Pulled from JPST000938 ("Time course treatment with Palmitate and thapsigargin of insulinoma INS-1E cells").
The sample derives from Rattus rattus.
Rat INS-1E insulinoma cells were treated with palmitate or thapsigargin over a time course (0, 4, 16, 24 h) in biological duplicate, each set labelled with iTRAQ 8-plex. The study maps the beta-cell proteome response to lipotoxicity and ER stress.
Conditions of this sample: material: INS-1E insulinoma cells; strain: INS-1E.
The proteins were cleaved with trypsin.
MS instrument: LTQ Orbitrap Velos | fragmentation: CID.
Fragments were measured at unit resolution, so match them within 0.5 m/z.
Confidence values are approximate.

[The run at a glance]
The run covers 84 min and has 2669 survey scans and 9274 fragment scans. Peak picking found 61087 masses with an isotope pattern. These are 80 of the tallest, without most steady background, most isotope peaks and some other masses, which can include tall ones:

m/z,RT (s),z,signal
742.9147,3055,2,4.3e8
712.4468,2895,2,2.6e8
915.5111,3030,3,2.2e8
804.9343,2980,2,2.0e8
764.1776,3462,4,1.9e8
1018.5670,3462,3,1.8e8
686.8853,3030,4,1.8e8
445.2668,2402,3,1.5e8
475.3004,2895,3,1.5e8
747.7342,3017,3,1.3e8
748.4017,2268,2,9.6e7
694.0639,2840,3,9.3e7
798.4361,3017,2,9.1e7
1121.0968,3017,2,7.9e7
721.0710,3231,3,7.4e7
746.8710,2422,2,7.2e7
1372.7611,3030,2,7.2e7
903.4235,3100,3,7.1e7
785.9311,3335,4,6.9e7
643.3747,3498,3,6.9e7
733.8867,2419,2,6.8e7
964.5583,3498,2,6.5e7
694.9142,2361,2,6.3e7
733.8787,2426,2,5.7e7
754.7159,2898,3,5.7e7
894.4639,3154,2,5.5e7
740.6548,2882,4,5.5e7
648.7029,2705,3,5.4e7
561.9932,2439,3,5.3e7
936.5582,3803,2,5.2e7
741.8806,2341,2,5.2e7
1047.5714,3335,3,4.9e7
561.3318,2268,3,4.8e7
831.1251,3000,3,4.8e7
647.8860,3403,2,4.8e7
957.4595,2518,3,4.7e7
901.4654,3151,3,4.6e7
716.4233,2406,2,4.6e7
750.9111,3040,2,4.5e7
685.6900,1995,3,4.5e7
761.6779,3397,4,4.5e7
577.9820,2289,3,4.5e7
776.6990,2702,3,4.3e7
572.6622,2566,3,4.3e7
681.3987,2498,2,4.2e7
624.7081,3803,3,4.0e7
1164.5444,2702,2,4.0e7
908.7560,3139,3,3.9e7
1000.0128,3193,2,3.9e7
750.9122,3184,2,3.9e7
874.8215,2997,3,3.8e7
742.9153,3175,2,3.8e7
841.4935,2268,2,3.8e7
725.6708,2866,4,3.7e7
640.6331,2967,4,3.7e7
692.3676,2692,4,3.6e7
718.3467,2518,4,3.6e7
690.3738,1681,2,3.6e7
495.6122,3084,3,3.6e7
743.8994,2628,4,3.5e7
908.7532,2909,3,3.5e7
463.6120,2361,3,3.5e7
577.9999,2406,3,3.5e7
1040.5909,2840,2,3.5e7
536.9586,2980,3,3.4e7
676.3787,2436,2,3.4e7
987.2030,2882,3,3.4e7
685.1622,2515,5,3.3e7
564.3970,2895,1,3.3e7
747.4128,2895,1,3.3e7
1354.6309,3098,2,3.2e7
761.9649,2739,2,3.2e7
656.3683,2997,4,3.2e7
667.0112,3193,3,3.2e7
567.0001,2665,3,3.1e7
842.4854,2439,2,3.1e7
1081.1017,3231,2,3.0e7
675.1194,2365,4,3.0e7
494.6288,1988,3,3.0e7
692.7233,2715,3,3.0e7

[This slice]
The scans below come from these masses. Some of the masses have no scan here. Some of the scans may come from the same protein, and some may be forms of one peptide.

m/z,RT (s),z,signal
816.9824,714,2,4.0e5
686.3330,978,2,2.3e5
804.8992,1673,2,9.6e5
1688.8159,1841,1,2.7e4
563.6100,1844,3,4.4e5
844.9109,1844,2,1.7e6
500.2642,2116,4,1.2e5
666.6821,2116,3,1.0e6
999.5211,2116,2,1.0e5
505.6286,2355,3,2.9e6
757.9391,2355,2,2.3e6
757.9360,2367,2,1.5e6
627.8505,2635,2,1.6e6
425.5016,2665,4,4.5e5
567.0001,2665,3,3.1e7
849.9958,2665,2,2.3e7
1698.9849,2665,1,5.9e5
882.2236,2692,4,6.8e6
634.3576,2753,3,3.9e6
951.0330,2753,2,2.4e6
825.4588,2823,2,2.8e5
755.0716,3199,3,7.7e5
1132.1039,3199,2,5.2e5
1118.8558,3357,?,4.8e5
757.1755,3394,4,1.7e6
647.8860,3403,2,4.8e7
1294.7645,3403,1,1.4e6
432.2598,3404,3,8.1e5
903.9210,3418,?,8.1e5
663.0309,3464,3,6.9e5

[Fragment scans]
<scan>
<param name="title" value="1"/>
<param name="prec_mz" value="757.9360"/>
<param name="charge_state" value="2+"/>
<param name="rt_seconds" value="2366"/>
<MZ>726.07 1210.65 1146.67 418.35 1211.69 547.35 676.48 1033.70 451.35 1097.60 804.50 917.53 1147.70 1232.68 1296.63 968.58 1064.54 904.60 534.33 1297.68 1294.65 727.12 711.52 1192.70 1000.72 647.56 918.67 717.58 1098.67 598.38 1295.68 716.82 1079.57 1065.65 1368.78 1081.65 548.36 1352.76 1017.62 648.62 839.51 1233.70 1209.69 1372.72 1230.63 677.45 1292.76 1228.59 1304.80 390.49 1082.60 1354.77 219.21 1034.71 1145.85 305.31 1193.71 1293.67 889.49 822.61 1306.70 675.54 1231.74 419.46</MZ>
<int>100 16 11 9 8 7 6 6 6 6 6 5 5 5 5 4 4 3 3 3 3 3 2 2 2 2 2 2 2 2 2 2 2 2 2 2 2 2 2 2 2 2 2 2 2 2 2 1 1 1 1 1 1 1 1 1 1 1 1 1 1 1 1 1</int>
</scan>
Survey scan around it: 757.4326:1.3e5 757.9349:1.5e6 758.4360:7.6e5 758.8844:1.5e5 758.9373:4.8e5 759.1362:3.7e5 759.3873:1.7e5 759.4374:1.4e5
Likeliest peptide: [iTRAQ8plex]-LEEQLM[Oxidation]K[iTRAQ8plex] 99%
Source protein: DNA topoisomerase 1 (Top1, Q9WUL0, Rattus norvegicus)
Explained peaks:
m/z 418.35: b(1)
m/z 547.35: b(2)
m/z 676.48: b(3)
m/z 451.35: y(1)
m/z 1097.60: y(6)
m/z 804.50: b(4)
m/z 917.53: b(5)
m/z 968.58: y(5)
m/z 1064.54: b(6)
m/z 711.52: y(3)
m/z 918.67: b(5) iso1
m/z 1098.67: y(6) iso1
m/z 598.38: y(2)
m/z 1065.65: b(6) iso1
m/z 548.36: b(2) iso1
m/z 677.45: b(3) iso1
m/z 419.46: b(1) iso1

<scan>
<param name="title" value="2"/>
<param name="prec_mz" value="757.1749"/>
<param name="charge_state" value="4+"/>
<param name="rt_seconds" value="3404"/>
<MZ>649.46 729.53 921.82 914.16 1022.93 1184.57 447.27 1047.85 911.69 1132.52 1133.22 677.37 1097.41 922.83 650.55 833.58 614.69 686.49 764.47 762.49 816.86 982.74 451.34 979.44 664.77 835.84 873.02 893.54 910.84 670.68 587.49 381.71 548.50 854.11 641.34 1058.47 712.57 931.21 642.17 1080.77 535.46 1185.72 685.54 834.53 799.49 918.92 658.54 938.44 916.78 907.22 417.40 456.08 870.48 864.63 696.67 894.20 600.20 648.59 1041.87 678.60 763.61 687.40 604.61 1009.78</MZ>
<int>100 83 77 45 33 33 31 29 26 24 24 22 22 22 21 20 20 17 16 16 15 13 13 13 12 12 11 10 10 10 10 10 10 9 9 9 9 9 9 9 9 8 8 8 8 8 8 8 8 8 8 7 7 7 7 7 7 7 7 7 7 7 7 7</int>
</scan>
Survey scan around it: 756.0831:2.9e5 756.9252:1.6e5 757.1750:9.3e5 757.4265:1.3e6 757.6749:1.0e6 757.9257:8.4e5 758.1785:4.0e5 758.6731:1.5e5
Likeliest peptide: [iTRAQ8plex]-AATESFASDPILYRPVAVALDT[Dehydrated]K[iTRAQ8plex] 60%; alternatively [iTRAQ8plex]-AATESFASDPILYRPVAVALD[Dehydrated]TK[iTRAQ8plex] 25%
Source protein: Pyruvate kinase PKM (Pkm, P11980, Rattus norvegicus)
Explained peaks (top candidate):
m/z 649.46: y(3)
m/z 921.82: y(14)^2
m/z 914.16: b(14)^2
m/z 1022.93: y(16)^2
m/z 1184.57: b(9)
m/z 447.27: b(2)
m/z 1047.85: b(17)^2
m/z 1132.52: b(19)^2
m/z 677.37: b(4)
m/z 1097.41: b(18)^2
m/z 650.55: y(3) iso1
m/z 833.58: y(5)
m/z 764.47: b(5)
m/z 762.49: y(4)
m/z 816.86: y(12)^2
m/z 451.34: y(1)
m/z 979.44: y(15)^2
m/z 873.02: y(13)^2
m/z 893.54: b(6)-18
m/z 548.50: b(3)
m/z 1058.47: y(17)^2
m/z 1185.72: b(9) iso1
m/z 834.53: y(5) iso1
m/z 417.40: y(5)^2
m/z 763.61: y(4) iso1

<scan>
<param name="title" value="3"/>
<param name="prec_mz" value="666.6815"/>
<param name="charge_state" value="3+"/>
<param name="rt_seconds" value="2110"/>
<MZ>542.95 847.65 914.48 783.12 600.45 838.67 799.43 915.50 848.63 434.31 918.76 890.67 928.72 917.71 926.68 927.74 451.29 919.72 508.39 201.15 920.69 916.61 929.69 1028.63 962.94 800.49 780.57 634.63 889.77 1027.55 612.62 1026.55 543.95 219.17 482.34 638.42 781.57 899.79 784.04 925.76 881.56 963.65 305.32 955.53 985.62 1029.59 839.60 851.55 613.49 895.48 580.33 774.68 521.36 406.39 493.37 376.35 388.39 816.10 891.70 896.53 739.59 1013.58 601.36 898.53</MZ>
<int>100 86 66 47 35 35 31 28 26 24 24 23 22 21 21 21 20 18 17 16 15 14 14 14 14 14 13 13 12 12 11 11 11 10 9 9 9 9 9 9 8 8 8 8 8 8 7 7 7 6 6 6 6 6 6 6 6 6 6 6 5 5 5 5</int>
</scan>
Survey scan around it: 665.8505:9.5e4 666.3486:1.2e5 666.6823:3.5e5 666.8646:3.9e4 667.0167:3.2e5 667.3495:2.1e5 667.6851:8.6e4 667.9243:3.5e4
Likeliest peptide: [iTRAQ8plex]-ESYDDVSSFRGK[iTRAQ8plex] 99%
Source protein: EBNA1 binding protein 2 (Ebna1bp2, M0RDZ0, Rattus norvegicus)
Explained peaks:
m/z 542.95: y(7)^2
m/z 914.48: b(5)
m/z 783.12: y(11)^2
m/z 600.45: y(8)^2
m/z 799.43: b(4)
m/z 915.50: b(5) iso1
m/z 434.31: b(1)
m/z 451.29: y(1)
m/z 508.39: y(2)
m/z 800.49: b(4) iso1
m/z 881.56: y(5)-17
m/z 985.62: y(6)
m/z 521.36: b(2)
m/z 739.59: y(10)^2
m/z 1013.58: b(6)
m/z 898.53: y(5)

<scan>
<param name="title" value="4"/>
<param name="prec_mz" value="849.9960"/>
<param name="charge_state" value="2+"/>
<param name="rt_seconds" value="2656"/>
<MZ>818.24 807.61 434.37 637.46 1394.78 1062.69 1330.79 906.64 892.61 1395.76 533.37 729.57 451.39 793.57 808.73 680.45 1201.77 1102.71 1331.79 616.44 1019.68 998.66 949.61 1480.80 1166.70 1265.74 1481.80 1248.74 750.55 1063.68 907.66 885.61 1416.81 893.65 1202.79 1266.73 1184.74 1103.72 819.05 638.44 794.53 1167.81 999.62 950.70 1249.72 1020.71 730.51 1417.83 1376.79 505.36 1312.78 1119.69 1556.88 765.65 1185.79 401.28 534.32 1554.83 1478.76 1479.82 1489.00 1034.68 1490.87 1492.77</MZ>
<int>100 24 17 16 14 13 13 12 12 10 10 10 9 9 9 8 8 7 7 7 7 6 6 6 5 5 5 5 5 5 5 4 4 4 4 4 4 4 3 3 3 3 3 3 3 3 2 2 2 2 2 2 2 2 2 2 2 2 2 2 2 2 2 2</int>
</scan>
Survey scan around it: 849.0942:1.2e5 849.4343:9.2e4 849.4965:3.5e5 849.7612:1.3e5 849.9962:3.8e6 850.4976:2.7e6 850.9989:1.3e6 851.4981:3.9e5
Likeliest peptide: [iTRAQ8plex]-EVM[Oxidation]IVGIGEK[iTRAQ8plex] 99%
Source protein: ATP synthase F(1) complex subunit gamma, mitochondrial (Atp5f1c, P35435, Rattus norvegicus)
Explained peaks:
m/z 807.61: y(5)
m/z 434.37: b(1)
m/z 637.46: y(3)
m/z 1062.69: b(7)
m/z 906.64: y(6)
m/z 892.61: b(5)
m/z 533.37: b(2)
m/z 451.39: y(1)
m/z 793.57: b(4)
m/z 808.73: y(5) iso1
m/z 680.45: b(3)
m/z 1102.71: b(8)-17
m/z 1019.68: y(7)
m/z 949.61: b(6)
m/z 1166.70: y(8)
m/z 1265.74: y(9)
m/z 1248.74: b(9)
m/z 750.55: y(4)
m/z 1063.68: b(7) iso1
m/z 907.66: y(6) iso1
m/z 893.65: b(5) iso1
m/z 1266.73: y(9) iso1
m/z 1103.72: b(8)-17 iso1
m/z 638.44: y(3) iso1
m/z 794.53: b(4) iso1
m/z 1167.81: y(8) iso1
m/z 950.70: b(6) iso1
m/z 1249.72: b(9) iso1
m/z 1020.71: y(7) iso1
m/z 505.36: a(2)
m/z 1119.69: b(8)
m/z 765.65: a(4)
m/z 534.32: b(2) iso1

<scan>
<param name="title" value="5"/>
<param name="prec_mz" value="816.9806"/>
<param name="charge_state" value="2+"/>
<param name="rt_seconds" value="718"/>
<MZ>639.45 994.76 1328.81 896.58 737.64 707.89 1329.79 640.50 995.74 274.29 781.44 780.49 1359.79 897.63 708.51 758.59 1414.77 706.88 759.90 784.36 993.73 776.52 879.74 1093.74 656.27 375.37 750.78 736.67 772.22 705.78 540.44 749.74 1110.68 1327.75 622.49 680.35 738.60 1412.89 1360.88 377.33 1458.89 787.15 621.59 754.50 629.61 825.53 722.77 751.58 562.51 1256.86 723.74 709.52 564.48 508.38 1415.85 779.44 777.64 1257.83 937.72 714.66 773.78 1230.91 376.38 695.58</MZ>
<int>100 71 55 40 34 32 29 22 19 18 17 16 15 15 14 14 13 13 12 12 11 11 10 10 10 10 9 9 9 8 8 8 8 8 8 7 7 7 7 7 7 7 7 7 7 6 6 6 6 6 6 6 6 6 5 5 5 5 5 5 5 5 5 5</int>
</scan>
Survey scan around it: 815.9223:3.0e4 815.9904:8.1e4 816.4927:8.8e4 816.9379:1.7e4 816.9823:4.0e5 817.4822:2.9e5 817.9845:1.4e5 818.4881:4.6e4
Likeliest peptide: [iTRAQ8plex]-K[iTRAQ8plex]AADVHEVR 99%
Source protein: Pyruvate kinase PKM (Pkm, P11980, Rattus norvegicus)
Explained peaks:
m/z 639.45: y(5)
m/z 994.76: b(4)
m/z 896.58: y(8)
m/z 737.64: b(1)
m/z 640.50: y(5) iso1
m/z 995.74: b(4) iso1
m/z 274.29: y(2)
m/z 1359.79: b(7)
m/z 897.63: y(8) iso1
m/z 879.74: b(3)
m/z 1093.74: b(5)
m/z 540.44: y(4)
m/z 622.49: y(5)-17
m/z 738.60: b(1) iso1
m/z 1360.88: b(7) iso1
m/z 1458.89: b(8)
m/z 621.59: y(5)-18
m/z 754.50: y(6)
m/z 825.53: y(7)
m/z 1230.91: b(6)

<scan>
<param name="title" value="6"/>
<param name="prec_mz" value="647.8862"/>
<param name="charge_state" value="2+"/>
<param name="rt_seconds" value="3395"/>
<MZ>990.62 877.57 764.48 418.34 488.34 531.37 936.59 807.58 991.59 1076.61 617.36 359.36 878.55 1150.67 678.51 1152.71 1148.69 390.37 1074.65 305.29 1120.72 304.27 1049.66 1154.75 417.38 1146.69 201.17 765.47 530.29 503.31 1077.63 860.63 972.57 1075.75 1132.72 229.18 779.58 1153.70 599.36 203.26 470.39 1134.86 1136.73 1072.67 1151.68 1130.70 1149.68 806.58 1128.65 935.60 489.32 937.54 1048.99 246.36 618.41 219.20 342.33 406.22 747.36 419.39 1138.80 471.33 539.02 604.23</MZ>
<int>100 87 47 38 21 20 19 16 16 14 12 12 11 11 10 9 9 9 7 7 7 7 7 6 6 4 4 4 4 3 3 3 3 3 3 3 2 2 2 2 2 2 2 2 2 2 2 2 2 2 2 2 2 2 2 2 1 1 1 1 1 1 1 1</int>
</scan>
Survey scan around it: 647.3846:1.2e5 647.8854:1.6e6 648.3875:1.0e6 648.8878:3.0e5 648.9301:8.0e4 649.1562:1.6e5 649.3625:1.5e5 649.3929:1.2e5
Likeliest peptide: [iTRAQ8plex]-LLFEELAR 99%
Source protein: Pyruvate kinase PKM (Pkm, P11980, Rattus norvegicus)
Explained peaks:
m/z 877.57: y(7)
m/z 764.48: y(6)
m/z 418.34: b(1)
m/z 488.34: y(4)
m/z 531.37: b(2)
m/z 936.59: b(5)
m/z 807.58: b(4)
m/z 617.36: y(5)
m/z 359.36: y(3)
m/z 878.55: y(7) iso1
m/z 678.51: b(3)
m/z 390.37: a(1)
m/z 1120.72: b(7)
m/z 1049.66: b(6)
m/z 765.47: y(6) iso1
m/z 229.18: y(2)-17
m/z 779.58: a(4)
m/z 599.36: y(5)-18
m/z 470.39: y(4)-18
m/z 489.32: y(4) iso1
m/z 937.54: b(5) iso1
m/z 618.41: y(5) iso1
m/z 419.39: b(1) iso1

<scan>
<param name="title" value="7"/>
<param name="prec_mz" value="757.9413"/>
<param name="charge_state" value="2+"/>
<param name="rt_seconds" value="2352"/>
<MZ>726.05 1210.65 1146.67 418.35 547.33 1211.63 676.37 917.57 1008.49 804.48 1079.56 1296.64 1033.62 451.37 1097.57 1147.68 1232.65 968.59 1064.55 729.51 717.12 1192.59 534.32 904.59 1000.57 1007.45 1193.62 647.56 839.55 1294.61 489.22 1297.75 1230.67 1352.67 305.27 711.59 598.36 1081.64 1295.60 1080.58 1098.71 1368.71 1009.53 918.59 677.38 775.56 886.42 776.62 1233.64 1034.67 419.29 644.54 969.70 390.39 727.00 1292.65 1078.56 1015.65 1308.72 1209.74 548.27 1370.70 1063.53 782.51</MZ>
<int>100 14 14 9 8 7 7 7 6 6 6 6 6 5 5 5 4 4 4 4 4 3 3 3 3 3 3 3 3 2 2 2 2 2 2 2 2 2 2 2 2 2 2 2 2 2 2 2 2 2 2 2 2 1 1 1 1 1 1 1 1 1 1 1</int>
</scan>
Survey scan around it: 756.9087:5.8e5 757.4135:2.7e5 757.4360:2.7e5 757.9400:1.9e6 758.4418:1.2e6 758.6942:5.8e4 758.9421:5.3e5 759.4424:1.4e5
The same precursor as scan 1 and at about the same time. Shared peaks include that scan's b(4), b(5), b(6), y(1), y(2), y(3), y(5) and y(6).
Likeliest peptide: [iTRAQ8plex]-LEEQLM[Oxidation]K[iTRAQ8plex] 99%
Source protein: DNA topoisomerase 1 (Top1, Q9WUL0, Rattus norvegicus)
Explained peaks:
m/z 418.35: b(1)
m/z 547.33: b(2)
m/z 676.37: b(3)
m/z 917.57: b(5)
m/z 804.48: b(4)
m/z 1079.56: y(6)-18
m/z 451.37: y(1)
m/z 1097.57: y(6)
m/z 968.59: y(5)
m/z 1064.55: b(6)
m/z 839.55: y(4)
m/z 711.59: y(3)
m/z 598.36: y(2)
m/z 1098.71: y(6) iso1
m/z 918.59: b(5) iso1
m/z 677.38: b(3) iso1
m/z 419.29: b(1) iso1
m/z 969.70: y(5) iso1
m/z 390.39: a(1)
m/z 548.27: b(2) iso1

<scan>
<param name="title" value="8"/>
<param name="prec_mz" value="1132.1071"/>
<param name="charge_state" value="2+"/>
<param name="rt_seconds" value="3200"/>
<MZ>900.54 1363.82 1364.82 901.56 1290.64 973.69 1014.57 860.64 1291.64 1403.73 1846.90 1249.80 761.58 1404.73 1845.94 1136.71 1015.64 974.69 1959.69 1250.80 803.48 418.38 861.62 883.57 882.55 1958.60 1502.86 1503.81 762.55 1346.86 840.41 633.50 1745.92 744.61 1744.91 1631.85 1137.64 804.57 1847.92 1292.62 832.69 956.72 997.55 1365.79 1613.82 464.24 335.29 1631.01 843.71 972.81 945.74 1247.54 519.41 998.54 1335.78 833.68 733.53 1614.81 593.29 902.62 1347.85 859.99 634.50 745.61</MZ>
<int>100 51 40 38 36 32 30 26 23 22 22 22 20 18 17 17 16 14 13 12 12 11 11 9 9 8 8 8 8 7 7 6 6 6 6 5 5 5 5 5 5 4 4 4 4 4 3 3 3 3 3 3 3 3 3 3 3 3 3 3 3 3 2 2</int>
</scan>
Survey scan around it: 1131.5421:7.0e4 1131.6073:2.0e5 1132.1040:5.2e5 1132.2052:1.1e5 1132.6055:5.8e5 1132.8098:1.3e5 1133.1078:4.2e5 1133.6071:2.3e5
Likeliest peptide: [iTRAQ8plex]-ITNQVIYLNPPIEEC[Carbamidomethyl]R 99%
Source protein: Cytoplasmic dynein 1 heavy chain 1 (Dync1h1, P38650, Rattus norvegicus)
Explained peaks:
m/z 900.54: y(7)
m/z 1363.82: b(9)
m/z 1364.82: b(9) iso1
m/z 901.56: y(7) iso1
m/z 1290.64: y(10)
m/z 973.69: b(6)
m/z 1014.57: y(8)
m/z 860.64: b(5)
m/z 1291.64: y(10) iso1
m/z 1403.73: y(11)
m/z 1846.90: y(15) iso1
m/z 1249.80: b(8)
m/z 761.58: b(4)
m/z 1404.73: y(11) iso1
m/z 1845.94: y(15)
m/z 1136.71: b(7)
m/z 1015.64: y(8) iso1
m/z 974.69: b(6) iso1
m/z 1250.80: b(8) iso1
m/z 803.48: y(6)
m/z 418.38: b(1)
m/z 861.62: b(5) iso1
m/z 883.57: y(7)-17
m/z 882.55: y(7)-18
m/z 1502.86: y(12)
m/z 1503.81: y(12) iso1
m/z 762.55: b(4) iso1
m/z 1346.86: b(9)-17
m/z 633.50: b(3)
m/z 1745.92: y(14) iso1
m/z 744.61: b(4)-17
m/z 1744.91: y(14)
m/z 1137.64: b(7) iso1
m/z 804.57: y(6) iso1
m/z 832.69: a(5)
m/z 956.72: b(6)-17
m/z 997.55: y(8)-17
m/z 1613.82: y(13)-17
m/z 464.24: y(3)
m/z 335.29: y(2)
m/z 1631.01: y(13)
m/z 843.71: b(5)-17
m/z 945.74: a(6)
m/z 519.41: b(2)
m/z 998.54: y(8)-17 iso1
m/z 1335.78: a(9)
m/z 733.53: a(4)
m/z 1614.81: y(13)-17 iso1
m/z 593.29: y(4)
m/z 1347.85: b(9)-17 iso1
m/z 634.50: b(3) iso1
m/z 745.61: b(4)-17 iso1

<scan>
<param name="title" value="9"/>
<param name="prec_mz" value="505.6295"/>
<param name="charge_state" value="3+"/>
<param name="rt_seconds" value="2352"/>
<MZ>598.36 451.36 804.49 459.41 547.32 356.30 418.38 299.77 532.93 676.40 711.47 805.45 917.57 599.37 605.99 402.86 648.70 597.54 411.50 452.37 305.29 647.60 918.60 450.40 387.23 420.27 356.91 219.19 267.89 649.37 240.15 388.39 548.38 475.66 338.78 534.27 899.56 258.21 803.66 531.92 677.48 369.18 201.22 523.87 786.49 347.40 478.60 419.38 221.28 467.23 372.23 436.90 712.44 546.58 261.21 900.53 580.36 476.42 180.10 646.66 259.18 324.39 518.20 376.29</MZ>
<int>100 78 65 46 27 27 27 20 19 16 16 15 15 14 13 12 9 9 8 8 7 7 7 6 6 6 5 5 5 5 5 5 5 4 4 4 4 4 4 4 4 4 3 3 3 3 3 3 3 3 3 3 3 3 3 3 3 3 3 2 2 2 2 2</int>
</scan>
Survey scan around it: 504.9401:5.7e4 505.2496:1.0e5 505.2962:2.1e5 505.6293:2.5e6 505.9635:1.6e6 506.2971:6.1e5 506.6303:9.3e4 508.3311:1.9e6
Same neutral mass as scan 7, at another charge and at about the same time. The peaks in common include that scan's b(1), b(2), b(3), b(4), b(5), y(1), y(2) and y(3).
Likeliest peptide: [iTRAQ8plex]-LEEQLM[Oxidation]K[iTRAQ8plex] 99%
Source protein: DNA topoisomerase 1 (Top1, Q9WUL0, Rattus norvegicus)
Explained peaks:
m/z 598.36: y(2)
m/z 451.36: y(1)
m/z 804.49: b(4)
m/z 459.41: b(5)^2
m/z 547.32: b(2)
m/z 356.30: y(3)^2
m/z 418.38: b(1)
m/z 299.77: y(2)^2
m/z 532.93: b(6)^2
m/z 676.40: b(3)
m/z 711.47: y(3)
m/z 805.45: b(4) iso1
m/z 917.57: b(5)
m/z 599.37: y(2) iso1
m/z 402.86: b(4)^2
m/z 452.37: y(1) iso1
m/z 918.60: b(5) iso1
m/z 420.27: y(4)^2
m/z 548.38: b(2) iso1
m/z 899.56: b(5)-18
m/z 677.48: b(3) iso1
m/z 786.49: b(4)-18
m/z 419.38: b(1) iso1
m/z 712.44: y(3) iso1
m/z 580.36: y(2)-18

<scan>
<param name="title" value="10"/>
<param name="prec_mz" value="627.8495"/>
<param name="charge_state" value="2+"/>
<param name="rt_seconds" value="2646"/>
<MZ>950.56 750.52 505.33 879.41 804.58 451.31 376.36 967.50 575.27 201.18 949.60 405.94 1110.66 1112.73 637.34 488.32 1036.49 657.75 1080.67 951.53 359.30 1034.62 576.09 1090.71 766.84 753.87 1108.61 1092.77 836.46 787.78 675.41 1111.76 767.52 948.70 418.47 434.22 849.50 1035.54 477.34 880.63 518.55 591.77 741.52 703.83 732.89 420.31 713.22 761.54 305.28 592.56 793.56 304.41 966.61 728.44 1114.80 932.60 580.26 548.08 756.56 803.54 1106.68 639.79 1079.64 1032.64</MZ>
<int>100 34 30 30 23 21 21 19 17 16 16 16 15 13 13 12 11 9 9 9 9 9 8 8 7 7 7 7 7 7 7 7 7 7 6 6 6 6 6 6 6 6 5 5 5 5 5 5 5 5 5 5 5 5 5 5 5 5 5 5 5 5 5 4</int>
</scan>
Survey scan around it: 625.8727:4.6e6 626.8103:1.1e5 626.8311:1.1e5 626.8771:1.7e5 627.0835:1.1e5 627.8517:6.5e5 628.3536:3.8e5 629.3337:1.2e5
Likeliest peptide: [iTRAQ8plex]-AELGEYIR 95%
Source protein: Cytoplasmic dynein 1 heavy chain 1 (Dync1h1, P38650, Rattus norvegicus)
Explained peaks:
m/z 750.52: y(6)
m/z 505.33: b(2)
m/z 879.41: y(7)
m/z 804.58: b(5)
m/z 451.31: y(3)
m/z 376.36: b(1)
m/z 967.50: b(6)
m/z 949.60: b(6)-18
m/z 637.34: y(5)
m/z 488.32: b(2)-17
m/z 1080.67: b(7)
m/z 675.41: b(4)
m/z 434.22: y(3)-17
m/z 477.34: a(2)
m/z 580.26: y(4)

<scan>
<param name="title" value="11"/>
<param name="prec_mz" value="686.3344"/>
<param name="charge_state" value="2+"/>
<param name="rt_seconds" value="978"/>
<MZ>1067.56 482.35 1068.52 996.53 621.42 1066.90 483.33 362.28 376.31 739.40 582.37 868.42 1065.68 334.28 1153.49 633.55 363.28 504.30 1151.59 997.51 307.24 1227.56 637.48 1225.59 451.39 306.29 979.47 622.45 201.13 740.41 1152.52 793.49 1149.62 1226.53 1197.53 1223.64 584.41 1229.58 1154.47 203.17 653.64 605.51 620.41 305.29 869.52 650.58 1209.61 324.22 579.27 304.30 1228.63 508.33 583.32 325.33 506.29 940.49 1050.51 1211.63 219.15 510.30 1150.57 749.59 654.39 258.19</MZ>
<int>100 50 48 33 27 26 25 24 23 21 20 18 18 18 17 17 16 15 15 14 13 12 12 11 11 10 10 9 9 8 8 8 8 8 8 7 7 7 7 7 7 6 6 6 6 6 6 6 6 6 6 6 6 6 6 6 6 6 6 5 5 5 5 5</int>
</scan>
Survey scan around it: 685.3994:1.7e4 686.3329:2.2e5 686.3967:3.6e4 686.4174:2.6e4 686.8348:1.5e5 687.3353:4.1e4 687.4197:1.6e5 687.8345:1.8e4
Likeliest peptide: [iTRAQ8plex]-AQEC[Carbamidomethyl]FQER 99%
Source protein: Disintegrin and metalloproteinase domain-containing protein 17 (Adam17, Q9Z1K9, Rattus norvegicus)
Explained peaks:
m/z 996.53: y(7)
m/z 376.31: b(1)
m/z 739.40: y(5)
m/z 868.42: y(6)
m/z 633.55: b(3)
m/z 504.30: b(2)
m/z 997.51: y(7) iso1
m/z 979.47: y(7)-17
m/z 740.41: y(5) iso1
m/z 793.49: b(4)
m/z 1197.53: b(7)
m/z 605.51: a(3)
m/z 869.52: y(6) iso1
m/z 579.27: y(4)
m/z 304.30: y(2)
m/z 940.49: b(5)
m/z 1050.51: b(6)-18

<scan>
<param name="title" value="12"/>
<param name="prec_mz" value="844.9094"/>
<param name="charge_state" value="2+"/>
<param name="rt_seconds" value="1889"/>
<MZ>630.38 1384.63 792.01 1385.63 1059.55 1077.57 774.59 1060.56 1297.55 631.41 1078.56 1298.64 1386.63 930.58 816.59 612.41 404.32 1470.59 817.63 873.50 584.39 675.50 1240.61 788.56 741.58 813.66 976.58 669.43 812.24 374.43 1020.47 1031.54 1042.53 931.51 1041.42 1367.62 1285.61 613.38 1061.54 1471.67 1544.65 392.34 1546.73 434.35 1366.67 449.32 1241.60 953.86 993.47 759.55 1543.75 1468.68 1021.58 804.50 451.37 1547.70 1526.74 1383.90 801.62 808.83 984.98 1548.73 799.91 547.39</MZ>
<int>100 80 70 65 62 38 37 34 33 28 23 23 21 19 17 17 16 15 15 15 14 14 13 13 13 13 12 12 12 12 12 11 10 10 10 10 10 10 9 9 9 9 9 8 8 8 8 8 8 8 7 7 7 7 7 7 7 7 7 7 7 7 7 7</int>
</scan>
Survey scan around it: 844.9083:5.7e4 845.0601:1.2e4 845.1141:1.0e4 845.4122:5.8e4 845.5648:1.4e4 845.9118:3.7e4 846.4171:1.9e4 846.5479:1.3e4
Likeliest peptide: [iTRAQ8plex]-SGYGFNEPEQTR 99%
Source protein: DBIRD complex subunit ZNF326 (Zfp326, A0ABK0LL74, Rattus norvegicus)
Explained peaks:
m/z 630.38: y(5)
m/z 1059.55: b(7)
m/z 1077.57: y(9)
m/z 1060.56: b(7) iso1
m/z 1297.55: y(11)
m/z 631.41: y(5) iso1
m/z 1078.56: y(9) iso1
m/z 1298.64: y(11) iso1
m/z 930.58: b(6)
m/z 816.59: b(5)
m/z 612.41: b(3)
m/z 404.32: y(3)
m/z 873.50: y(7)
m/z 584.39: a(3)
m/z 1240.61: y(10)
m/z 788.56: a(5)
m/z 669.43: b(4)
m/z 1020.47: y(8)
m/z 1031.54: a(7)
m/z 1042.53: b(7)-17
m/z 931.51: b(6) iso1
m/z 1285.61: b(9)
m/z 392.34: b(1)
m/z 449.32: b(2)
m/z 1241.60: y(10) iso1
m/z 759.55: y(6)
m/z 1021.58: y(8) iso1

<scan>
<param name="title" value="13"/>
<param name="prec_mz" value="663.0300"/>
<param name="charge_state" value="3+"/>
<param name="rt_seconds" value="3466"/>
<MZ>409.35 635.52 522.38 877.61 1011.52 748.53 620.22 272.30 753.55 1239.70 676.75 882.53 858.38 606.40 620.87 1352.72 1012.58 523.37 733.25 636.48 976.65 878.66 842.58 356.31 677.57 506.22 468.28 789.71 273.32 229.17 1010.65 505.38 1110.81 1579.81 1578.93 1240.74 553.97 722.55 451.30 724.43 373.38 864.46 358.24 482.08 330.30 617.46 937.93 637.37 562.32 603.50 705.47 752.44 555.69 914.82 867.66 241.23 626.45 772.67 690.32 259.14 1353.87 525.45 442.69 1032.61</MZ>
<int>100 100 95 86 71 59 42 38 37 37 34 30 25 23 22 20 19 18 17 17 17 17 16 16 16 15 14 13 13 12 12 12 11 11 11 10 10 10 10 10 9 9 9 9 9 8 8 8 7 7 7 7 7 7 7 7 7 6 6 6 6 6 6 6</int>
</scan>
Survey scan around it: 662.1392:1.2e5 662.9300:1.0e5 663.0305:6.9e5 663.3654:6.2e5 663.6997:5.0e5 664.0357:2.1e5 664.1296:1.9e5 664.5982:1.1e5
Likeliest peptide: [iTRAQ8plex]-YGEVEEVEILLHPR 99%
Source protein: [histone H3]-lysine(4) N-methyltransferase (Setd1a, A0A0G2K6T6, Rattus norvegicus)
Explained peaks:
m/z 409.35: y(3)
m/z 635.52: y(5)
m/z 522.38: y(4)
m/z 877.61: y(7)
m/z 1011.52: b(6)
m/z 748.53: y(6)
m/z 620.22: b(8)^2
m/z 272.30: y(2)
m/z 753.55: b(4)
m/z 1239.70: b(8)
m/z 676.75: b(9)^2
m/z 882.53: b(5)
m/z 858.38: b(12)^2
m/z 1352.72: b(9)
m/z 1012.58: b(6) iso1
m/z 523.37: y(4) iso1
m/z 636.48: y(5) iso1
m/z 976.65: y(8)
m/z 878.66: y(7) iso1
m/z 468.28: b(1)
m/z 505.38: y(4)-17
m/z 1579.81: b(11) iso1
m/z 1578.93: b(11)
m/z 1240.74: b(8) iso1
m/z 724.43: b(10)-18^2
m/z 864.46: b(5)-18
m/z 617.46: y(5)-18
m/z 626.45: a(3)
m/z 1353.87: b(9) iso1
m/z 525.45: b(2)

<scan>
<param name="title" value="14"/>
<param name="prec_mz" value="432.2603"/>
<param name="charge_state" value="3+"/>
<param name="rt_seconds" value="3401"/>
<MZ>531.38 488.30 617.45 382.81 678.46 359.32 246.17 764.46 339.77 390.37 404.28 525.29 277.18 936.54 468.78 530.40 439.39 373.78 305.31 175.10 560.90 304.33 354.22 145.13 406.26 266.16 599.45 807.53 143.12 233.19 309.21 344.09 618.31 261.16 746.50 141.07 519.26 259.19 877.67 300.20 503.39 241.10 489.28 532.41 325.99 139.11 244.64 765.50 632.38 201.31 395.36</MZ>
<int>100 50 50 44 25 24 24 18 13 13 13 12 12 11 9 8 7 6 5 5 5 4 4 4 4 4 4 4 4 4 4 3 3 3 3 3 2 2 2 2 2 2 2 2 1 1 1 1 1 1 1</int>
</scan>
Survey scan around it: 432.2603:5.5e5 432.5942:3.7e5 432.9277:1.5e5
The same neutral mass as scan 6, at another charge and at about the same time. Shared peaks include that scan's b(2), b(3), b(4), b(5), y(3), y(4), y(5) and y(6).
Likeliest peptide: [iTRAQ8plex]-LLFEELAR 99%
Source protein: Pyruvate kinase PKM (Pkm, P11980, Rattus norvegicus)
Explained peaks:
m/z 531.38: b(2)
m/z 488.30: y(4)
m/z 617.45: y(5)
m/z 382.81: y(6)^2
m/z 678.46: b(3)
m/z 359.32: y(3)
m/z 246.17: y(2)
m/z 764.46: y(6)
m/z 339.77: b(3)^2
m/z 390.37: a(1)
m/z 404.28: b(4)^2
m/z 525.29: b(6)^2
m/z 936.54: b(5)
m/z 468.78: b(5)^2
m/z 439.39: y(7)^2
m/z 373.78: y(6)-18^2
m/z 175.10: y(1)
m/z 560.90: b(7)^2
m/z 807.53: b(4)
m/z 309.21: y(5)^2
m/z 618.31: y(5) iso1
m/z 300.20: y(5)-18^2
m/z 489.28: y(4) iso1
m/z 532.41: b(2) iso1
m/z 765.50: y(6) iso1

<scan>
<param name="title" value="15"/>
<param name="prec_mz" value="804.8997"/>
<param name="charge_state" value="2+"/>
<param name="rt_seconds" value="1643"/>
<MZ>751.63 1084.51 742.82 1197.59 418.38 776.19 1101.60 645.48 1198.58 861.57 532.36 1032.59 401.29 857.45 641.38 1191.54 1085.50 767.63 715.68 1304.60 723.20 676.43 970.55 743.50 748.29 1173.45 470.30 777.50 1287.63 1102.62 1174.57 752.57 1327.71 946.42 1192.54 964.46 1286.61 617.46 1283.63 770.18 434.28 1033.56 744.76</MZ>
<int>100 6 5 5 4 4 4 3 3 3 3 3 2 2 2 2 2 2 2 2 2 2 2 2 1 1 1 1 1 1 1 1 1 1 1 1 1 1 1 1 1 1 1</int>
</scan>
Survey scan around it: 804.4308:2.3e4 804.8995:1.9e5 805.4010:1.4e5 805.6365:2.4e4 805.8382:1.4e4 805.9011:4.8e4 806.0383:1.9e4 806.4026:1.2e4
Likeliest peptide: [iTRAQ8plex]-INISEGNC[Carbamidomethyl]P[Oxidation]ER 40%; alternatively anything else 60%
Source protein: Poly(rC) binding protein 2 (Pcbp2, A0A0G2QC00, Rattus norvegicus), if the peptide is right
Explained peaks:
m/z 418.38: b(1)
m/z 645.48: b(3)
m/z 861.57: b(5)
m/z 532.36: b(2)
m/z 1032.59: b(7)
m/z 1191.54: y(10)
m/z 1033.56: b(7) iso1

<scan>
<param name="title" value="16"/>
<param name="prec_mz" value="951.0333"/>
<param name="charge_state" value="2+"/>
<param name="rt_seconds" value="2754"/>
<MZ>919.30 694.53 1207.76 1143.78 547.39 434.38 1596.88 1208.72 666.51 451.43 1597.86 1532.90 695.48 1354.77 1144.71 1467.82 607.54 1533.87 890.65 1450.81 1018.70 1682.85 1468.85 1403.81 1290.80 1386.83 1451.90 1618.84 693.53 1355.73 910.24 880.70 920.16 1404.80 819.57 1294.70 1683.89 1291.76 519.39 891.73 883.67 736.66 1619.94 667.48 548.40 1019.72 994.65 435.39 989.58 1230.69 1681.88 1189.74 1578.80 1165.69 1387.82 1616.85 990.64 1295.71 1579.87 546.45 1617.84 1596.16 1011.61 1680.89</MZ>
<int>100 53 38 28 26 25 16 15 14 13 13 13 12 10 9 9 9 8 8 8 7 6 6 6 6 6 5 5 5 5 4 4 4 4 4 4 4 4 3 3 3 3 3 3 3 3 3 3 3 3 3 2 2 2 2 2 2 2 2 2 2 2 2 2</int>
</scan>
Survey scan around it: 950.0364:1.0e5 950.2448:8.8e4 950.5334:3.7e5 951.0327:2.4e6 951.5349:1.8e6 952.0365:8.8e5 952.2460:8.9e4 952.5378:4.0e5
Likeliest peptide: [iTRAQ8plex]-ELFPVQM[Oxidation]EGVK[iTRAQ8plex] 99%
Source protein: Mitochondrial import receptor subunit TOM40 homolog (Tomm40, Q75Q40, Rattus norvegicus)
Explained peaks:
m/z 694.53: b(3)
m/z 1207.76: y(8)
m/z 547.39: b(2)
m/z 434.38: b(1)
m/z 1208.72: y(8) iso1
m/z 666.51: a(3)
m/z 451.43: y(1)
m/z 695.48: b(3) iso1
m/z 1354.77: y(9)
m/z 1467.82: y(10)
m/z 607.54: y(3)
m/z 890.65: b(5)
m/z 1450.81: b(10)
m/z 1018.70: b(6)
m/z 1468.85: y(10) iso1
m/z 1451.90: b(10) iso1
m/z 1355.73: y(9) iso1
m/z 1294.70: b(8)
m/z 519.39: a(2)
m/z 891.73: b(5) iso1
m/z 883.67: y(5)
m/z 736.66: y(4)
m/z 548.40: b(2) iso1
m/z 1019.72: b(6) iso1
m/z 994.65: y(6)-17
m/z 435.39: b(1) iso1
m/z 1189.74: y(8)-18
m/z 1165.69: b(7)
m/z 1295.71: b(8) iso1
m/z 1011.61: y(6)

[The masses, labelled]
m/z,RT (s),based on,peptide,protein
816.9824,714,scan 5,[iTRAQ8plex]-K[iTRAQ8plex]AADVHEVR,Pkm
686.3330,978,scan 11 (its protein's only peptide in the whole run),[iTRAQ8plex]-AQEC[Carbamidomethyl]FQER,Adam17 (rests on one peptide)
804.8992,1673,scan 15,[iTRAQ8plex]-INISEGNC[Carbamidomethyl]P[Oxidation]ER (only a guess),"Pcbp2, if the peptide is right"
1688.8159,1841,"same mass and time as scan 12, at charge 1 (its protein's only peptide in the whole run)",[iTRAQ8plex]-SGYGFNEPEQTR,Zfp326 (rests on one peptide)
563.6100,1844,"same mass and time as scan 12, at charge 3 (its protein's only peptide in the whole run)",[iTRAQ8plex]-SGYGFNEPEQTR,Zfp326 (rests on one peptide)
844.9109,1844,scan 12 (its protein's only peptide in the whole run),[iTRAQ8plex]-SGYGFNEPEQTR,Zfp326 (rests on one peptide)
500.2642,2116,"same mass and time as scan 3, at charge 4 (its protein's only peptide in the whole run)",[iTRAQ8plex]-ESYDDVSSFRGK[iTRAQ8plex],Ebna1bp2 (rests on one peptide)
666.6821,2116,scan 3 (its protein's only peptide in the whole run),[iTRAQ8plex]-ESYDDVSSFRGK[iTRAQ8plex],Ebna1bp2 (rests on one peptide)
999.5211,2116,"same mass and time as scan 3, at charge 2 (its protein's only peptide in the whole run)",[iTRAQ8plex]-ESYDDVSSFRGK[iTRAQ8plex],Ebna1bp2 (rests on one peptide)
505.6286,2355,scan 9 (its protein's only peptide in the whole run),[iTRAQ8plex]-LEEQLM[Oxidation]K[iTRAQ8plex],Top1 (rests on one peptide)
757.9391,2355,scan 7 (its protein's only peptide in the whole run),[iTRAQ8plex]-LEEQLM[Oxidation]K[iTRAQ8plex],Top1 (rests on one peptide)
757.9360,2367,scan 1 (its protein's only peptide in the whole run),[iTRAQ8plex]-LEEQLM[Oxidation]K[iTRAQ8plex],Top1 (rests on one peptide)
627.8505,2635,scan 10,[iTRAQ8plex]-AELGEYIR,Dync1h1
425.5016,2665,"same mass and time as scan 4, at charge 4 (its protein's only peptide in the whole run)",[iTRAQ8plex]-EVM[Oxidation]IVGIGEK[iTRAQ8plex],Atp5f1c (rests on one peptide)
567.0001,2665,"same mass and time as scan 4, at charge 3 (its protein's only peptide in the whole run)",[iTRAQ8plex]-EVM[Oxidation]IVGIGEK[iTRAQ8plex],Atp5f1c (rests on one peptide)
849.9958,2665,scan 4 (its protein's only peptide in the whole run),[iTRAQ8plex]-EVM[Oxidation]IVGIGEK[iTRAQ8plex],Atp5f1c (rests on one peptide)
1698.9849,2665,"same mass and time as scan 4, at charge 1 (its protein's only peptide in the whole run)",[iTRAQ8plex]-EVM[Oxidation]IVGIGEK[iTRAQ8plex],Atp5f1c (rests on one peptide)
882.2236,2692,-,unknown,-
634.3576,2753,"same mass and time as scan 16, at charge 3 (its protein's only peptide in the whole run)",[iTRAQ8plex]-ELFPVQM[Oxidation]EGVK[iTRAQ8plex],Tomm40 (rests on one peptide)
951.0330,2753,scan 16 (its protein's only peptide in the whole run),[iTRAQ8plex]-ELFPVQM[Oxidation]EGVK[iTRAQ8plex],Tomm40 (rests on one peptide)
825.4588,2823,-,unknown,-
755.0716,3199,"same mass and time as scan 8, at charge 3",[iTRAQ8plex]-ITNQVIYLNPPIEEC[Carbamidomethyl]R,Dync1h1
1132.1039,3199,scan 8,[iTRAQ8plex]-ITNQVIYLNPPIEEC[Carbamidomethyl]R,Dync1h1
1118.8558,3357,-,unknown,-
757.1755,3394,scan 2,[iTRAQ8plex]-AATESFASDPILYRPVAVALDT[Dehydrated]K[iTRAQ8plex] (site uncertain),Pkm
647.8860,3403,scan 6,[iTRAQ8plex]-LLFEELAR,Pkm
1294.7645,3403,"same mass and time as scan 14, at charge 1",[iTRAQ8plex]-LLFEELAR,Pkm
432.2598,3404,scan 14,[iTRAQ8plex]-LLFEELAR,Pkm
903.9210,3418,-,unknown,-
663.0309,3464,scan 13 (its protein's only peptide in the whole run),[iTRAQ8plex]-YGEVEEVEILLHPR,Setd1a (rests on one peptide)

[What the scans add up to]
- Scans 2, 5, 6 and 14: 3 peptides of Pyruvate kinase PKM (Pkm, P11980, Rattus norvegicus). These scans cover residues 93-115, 247-255 and 393-400 of its 531 residues.
- Scans 8 and 10: 2 peptides of Cytoplasmic dynein 1 heavy chain 1 (Dync1h1, P38650, Rattus norvegicus). These scans cover residues 962-977 and 2510-2517 of its 4644 residues.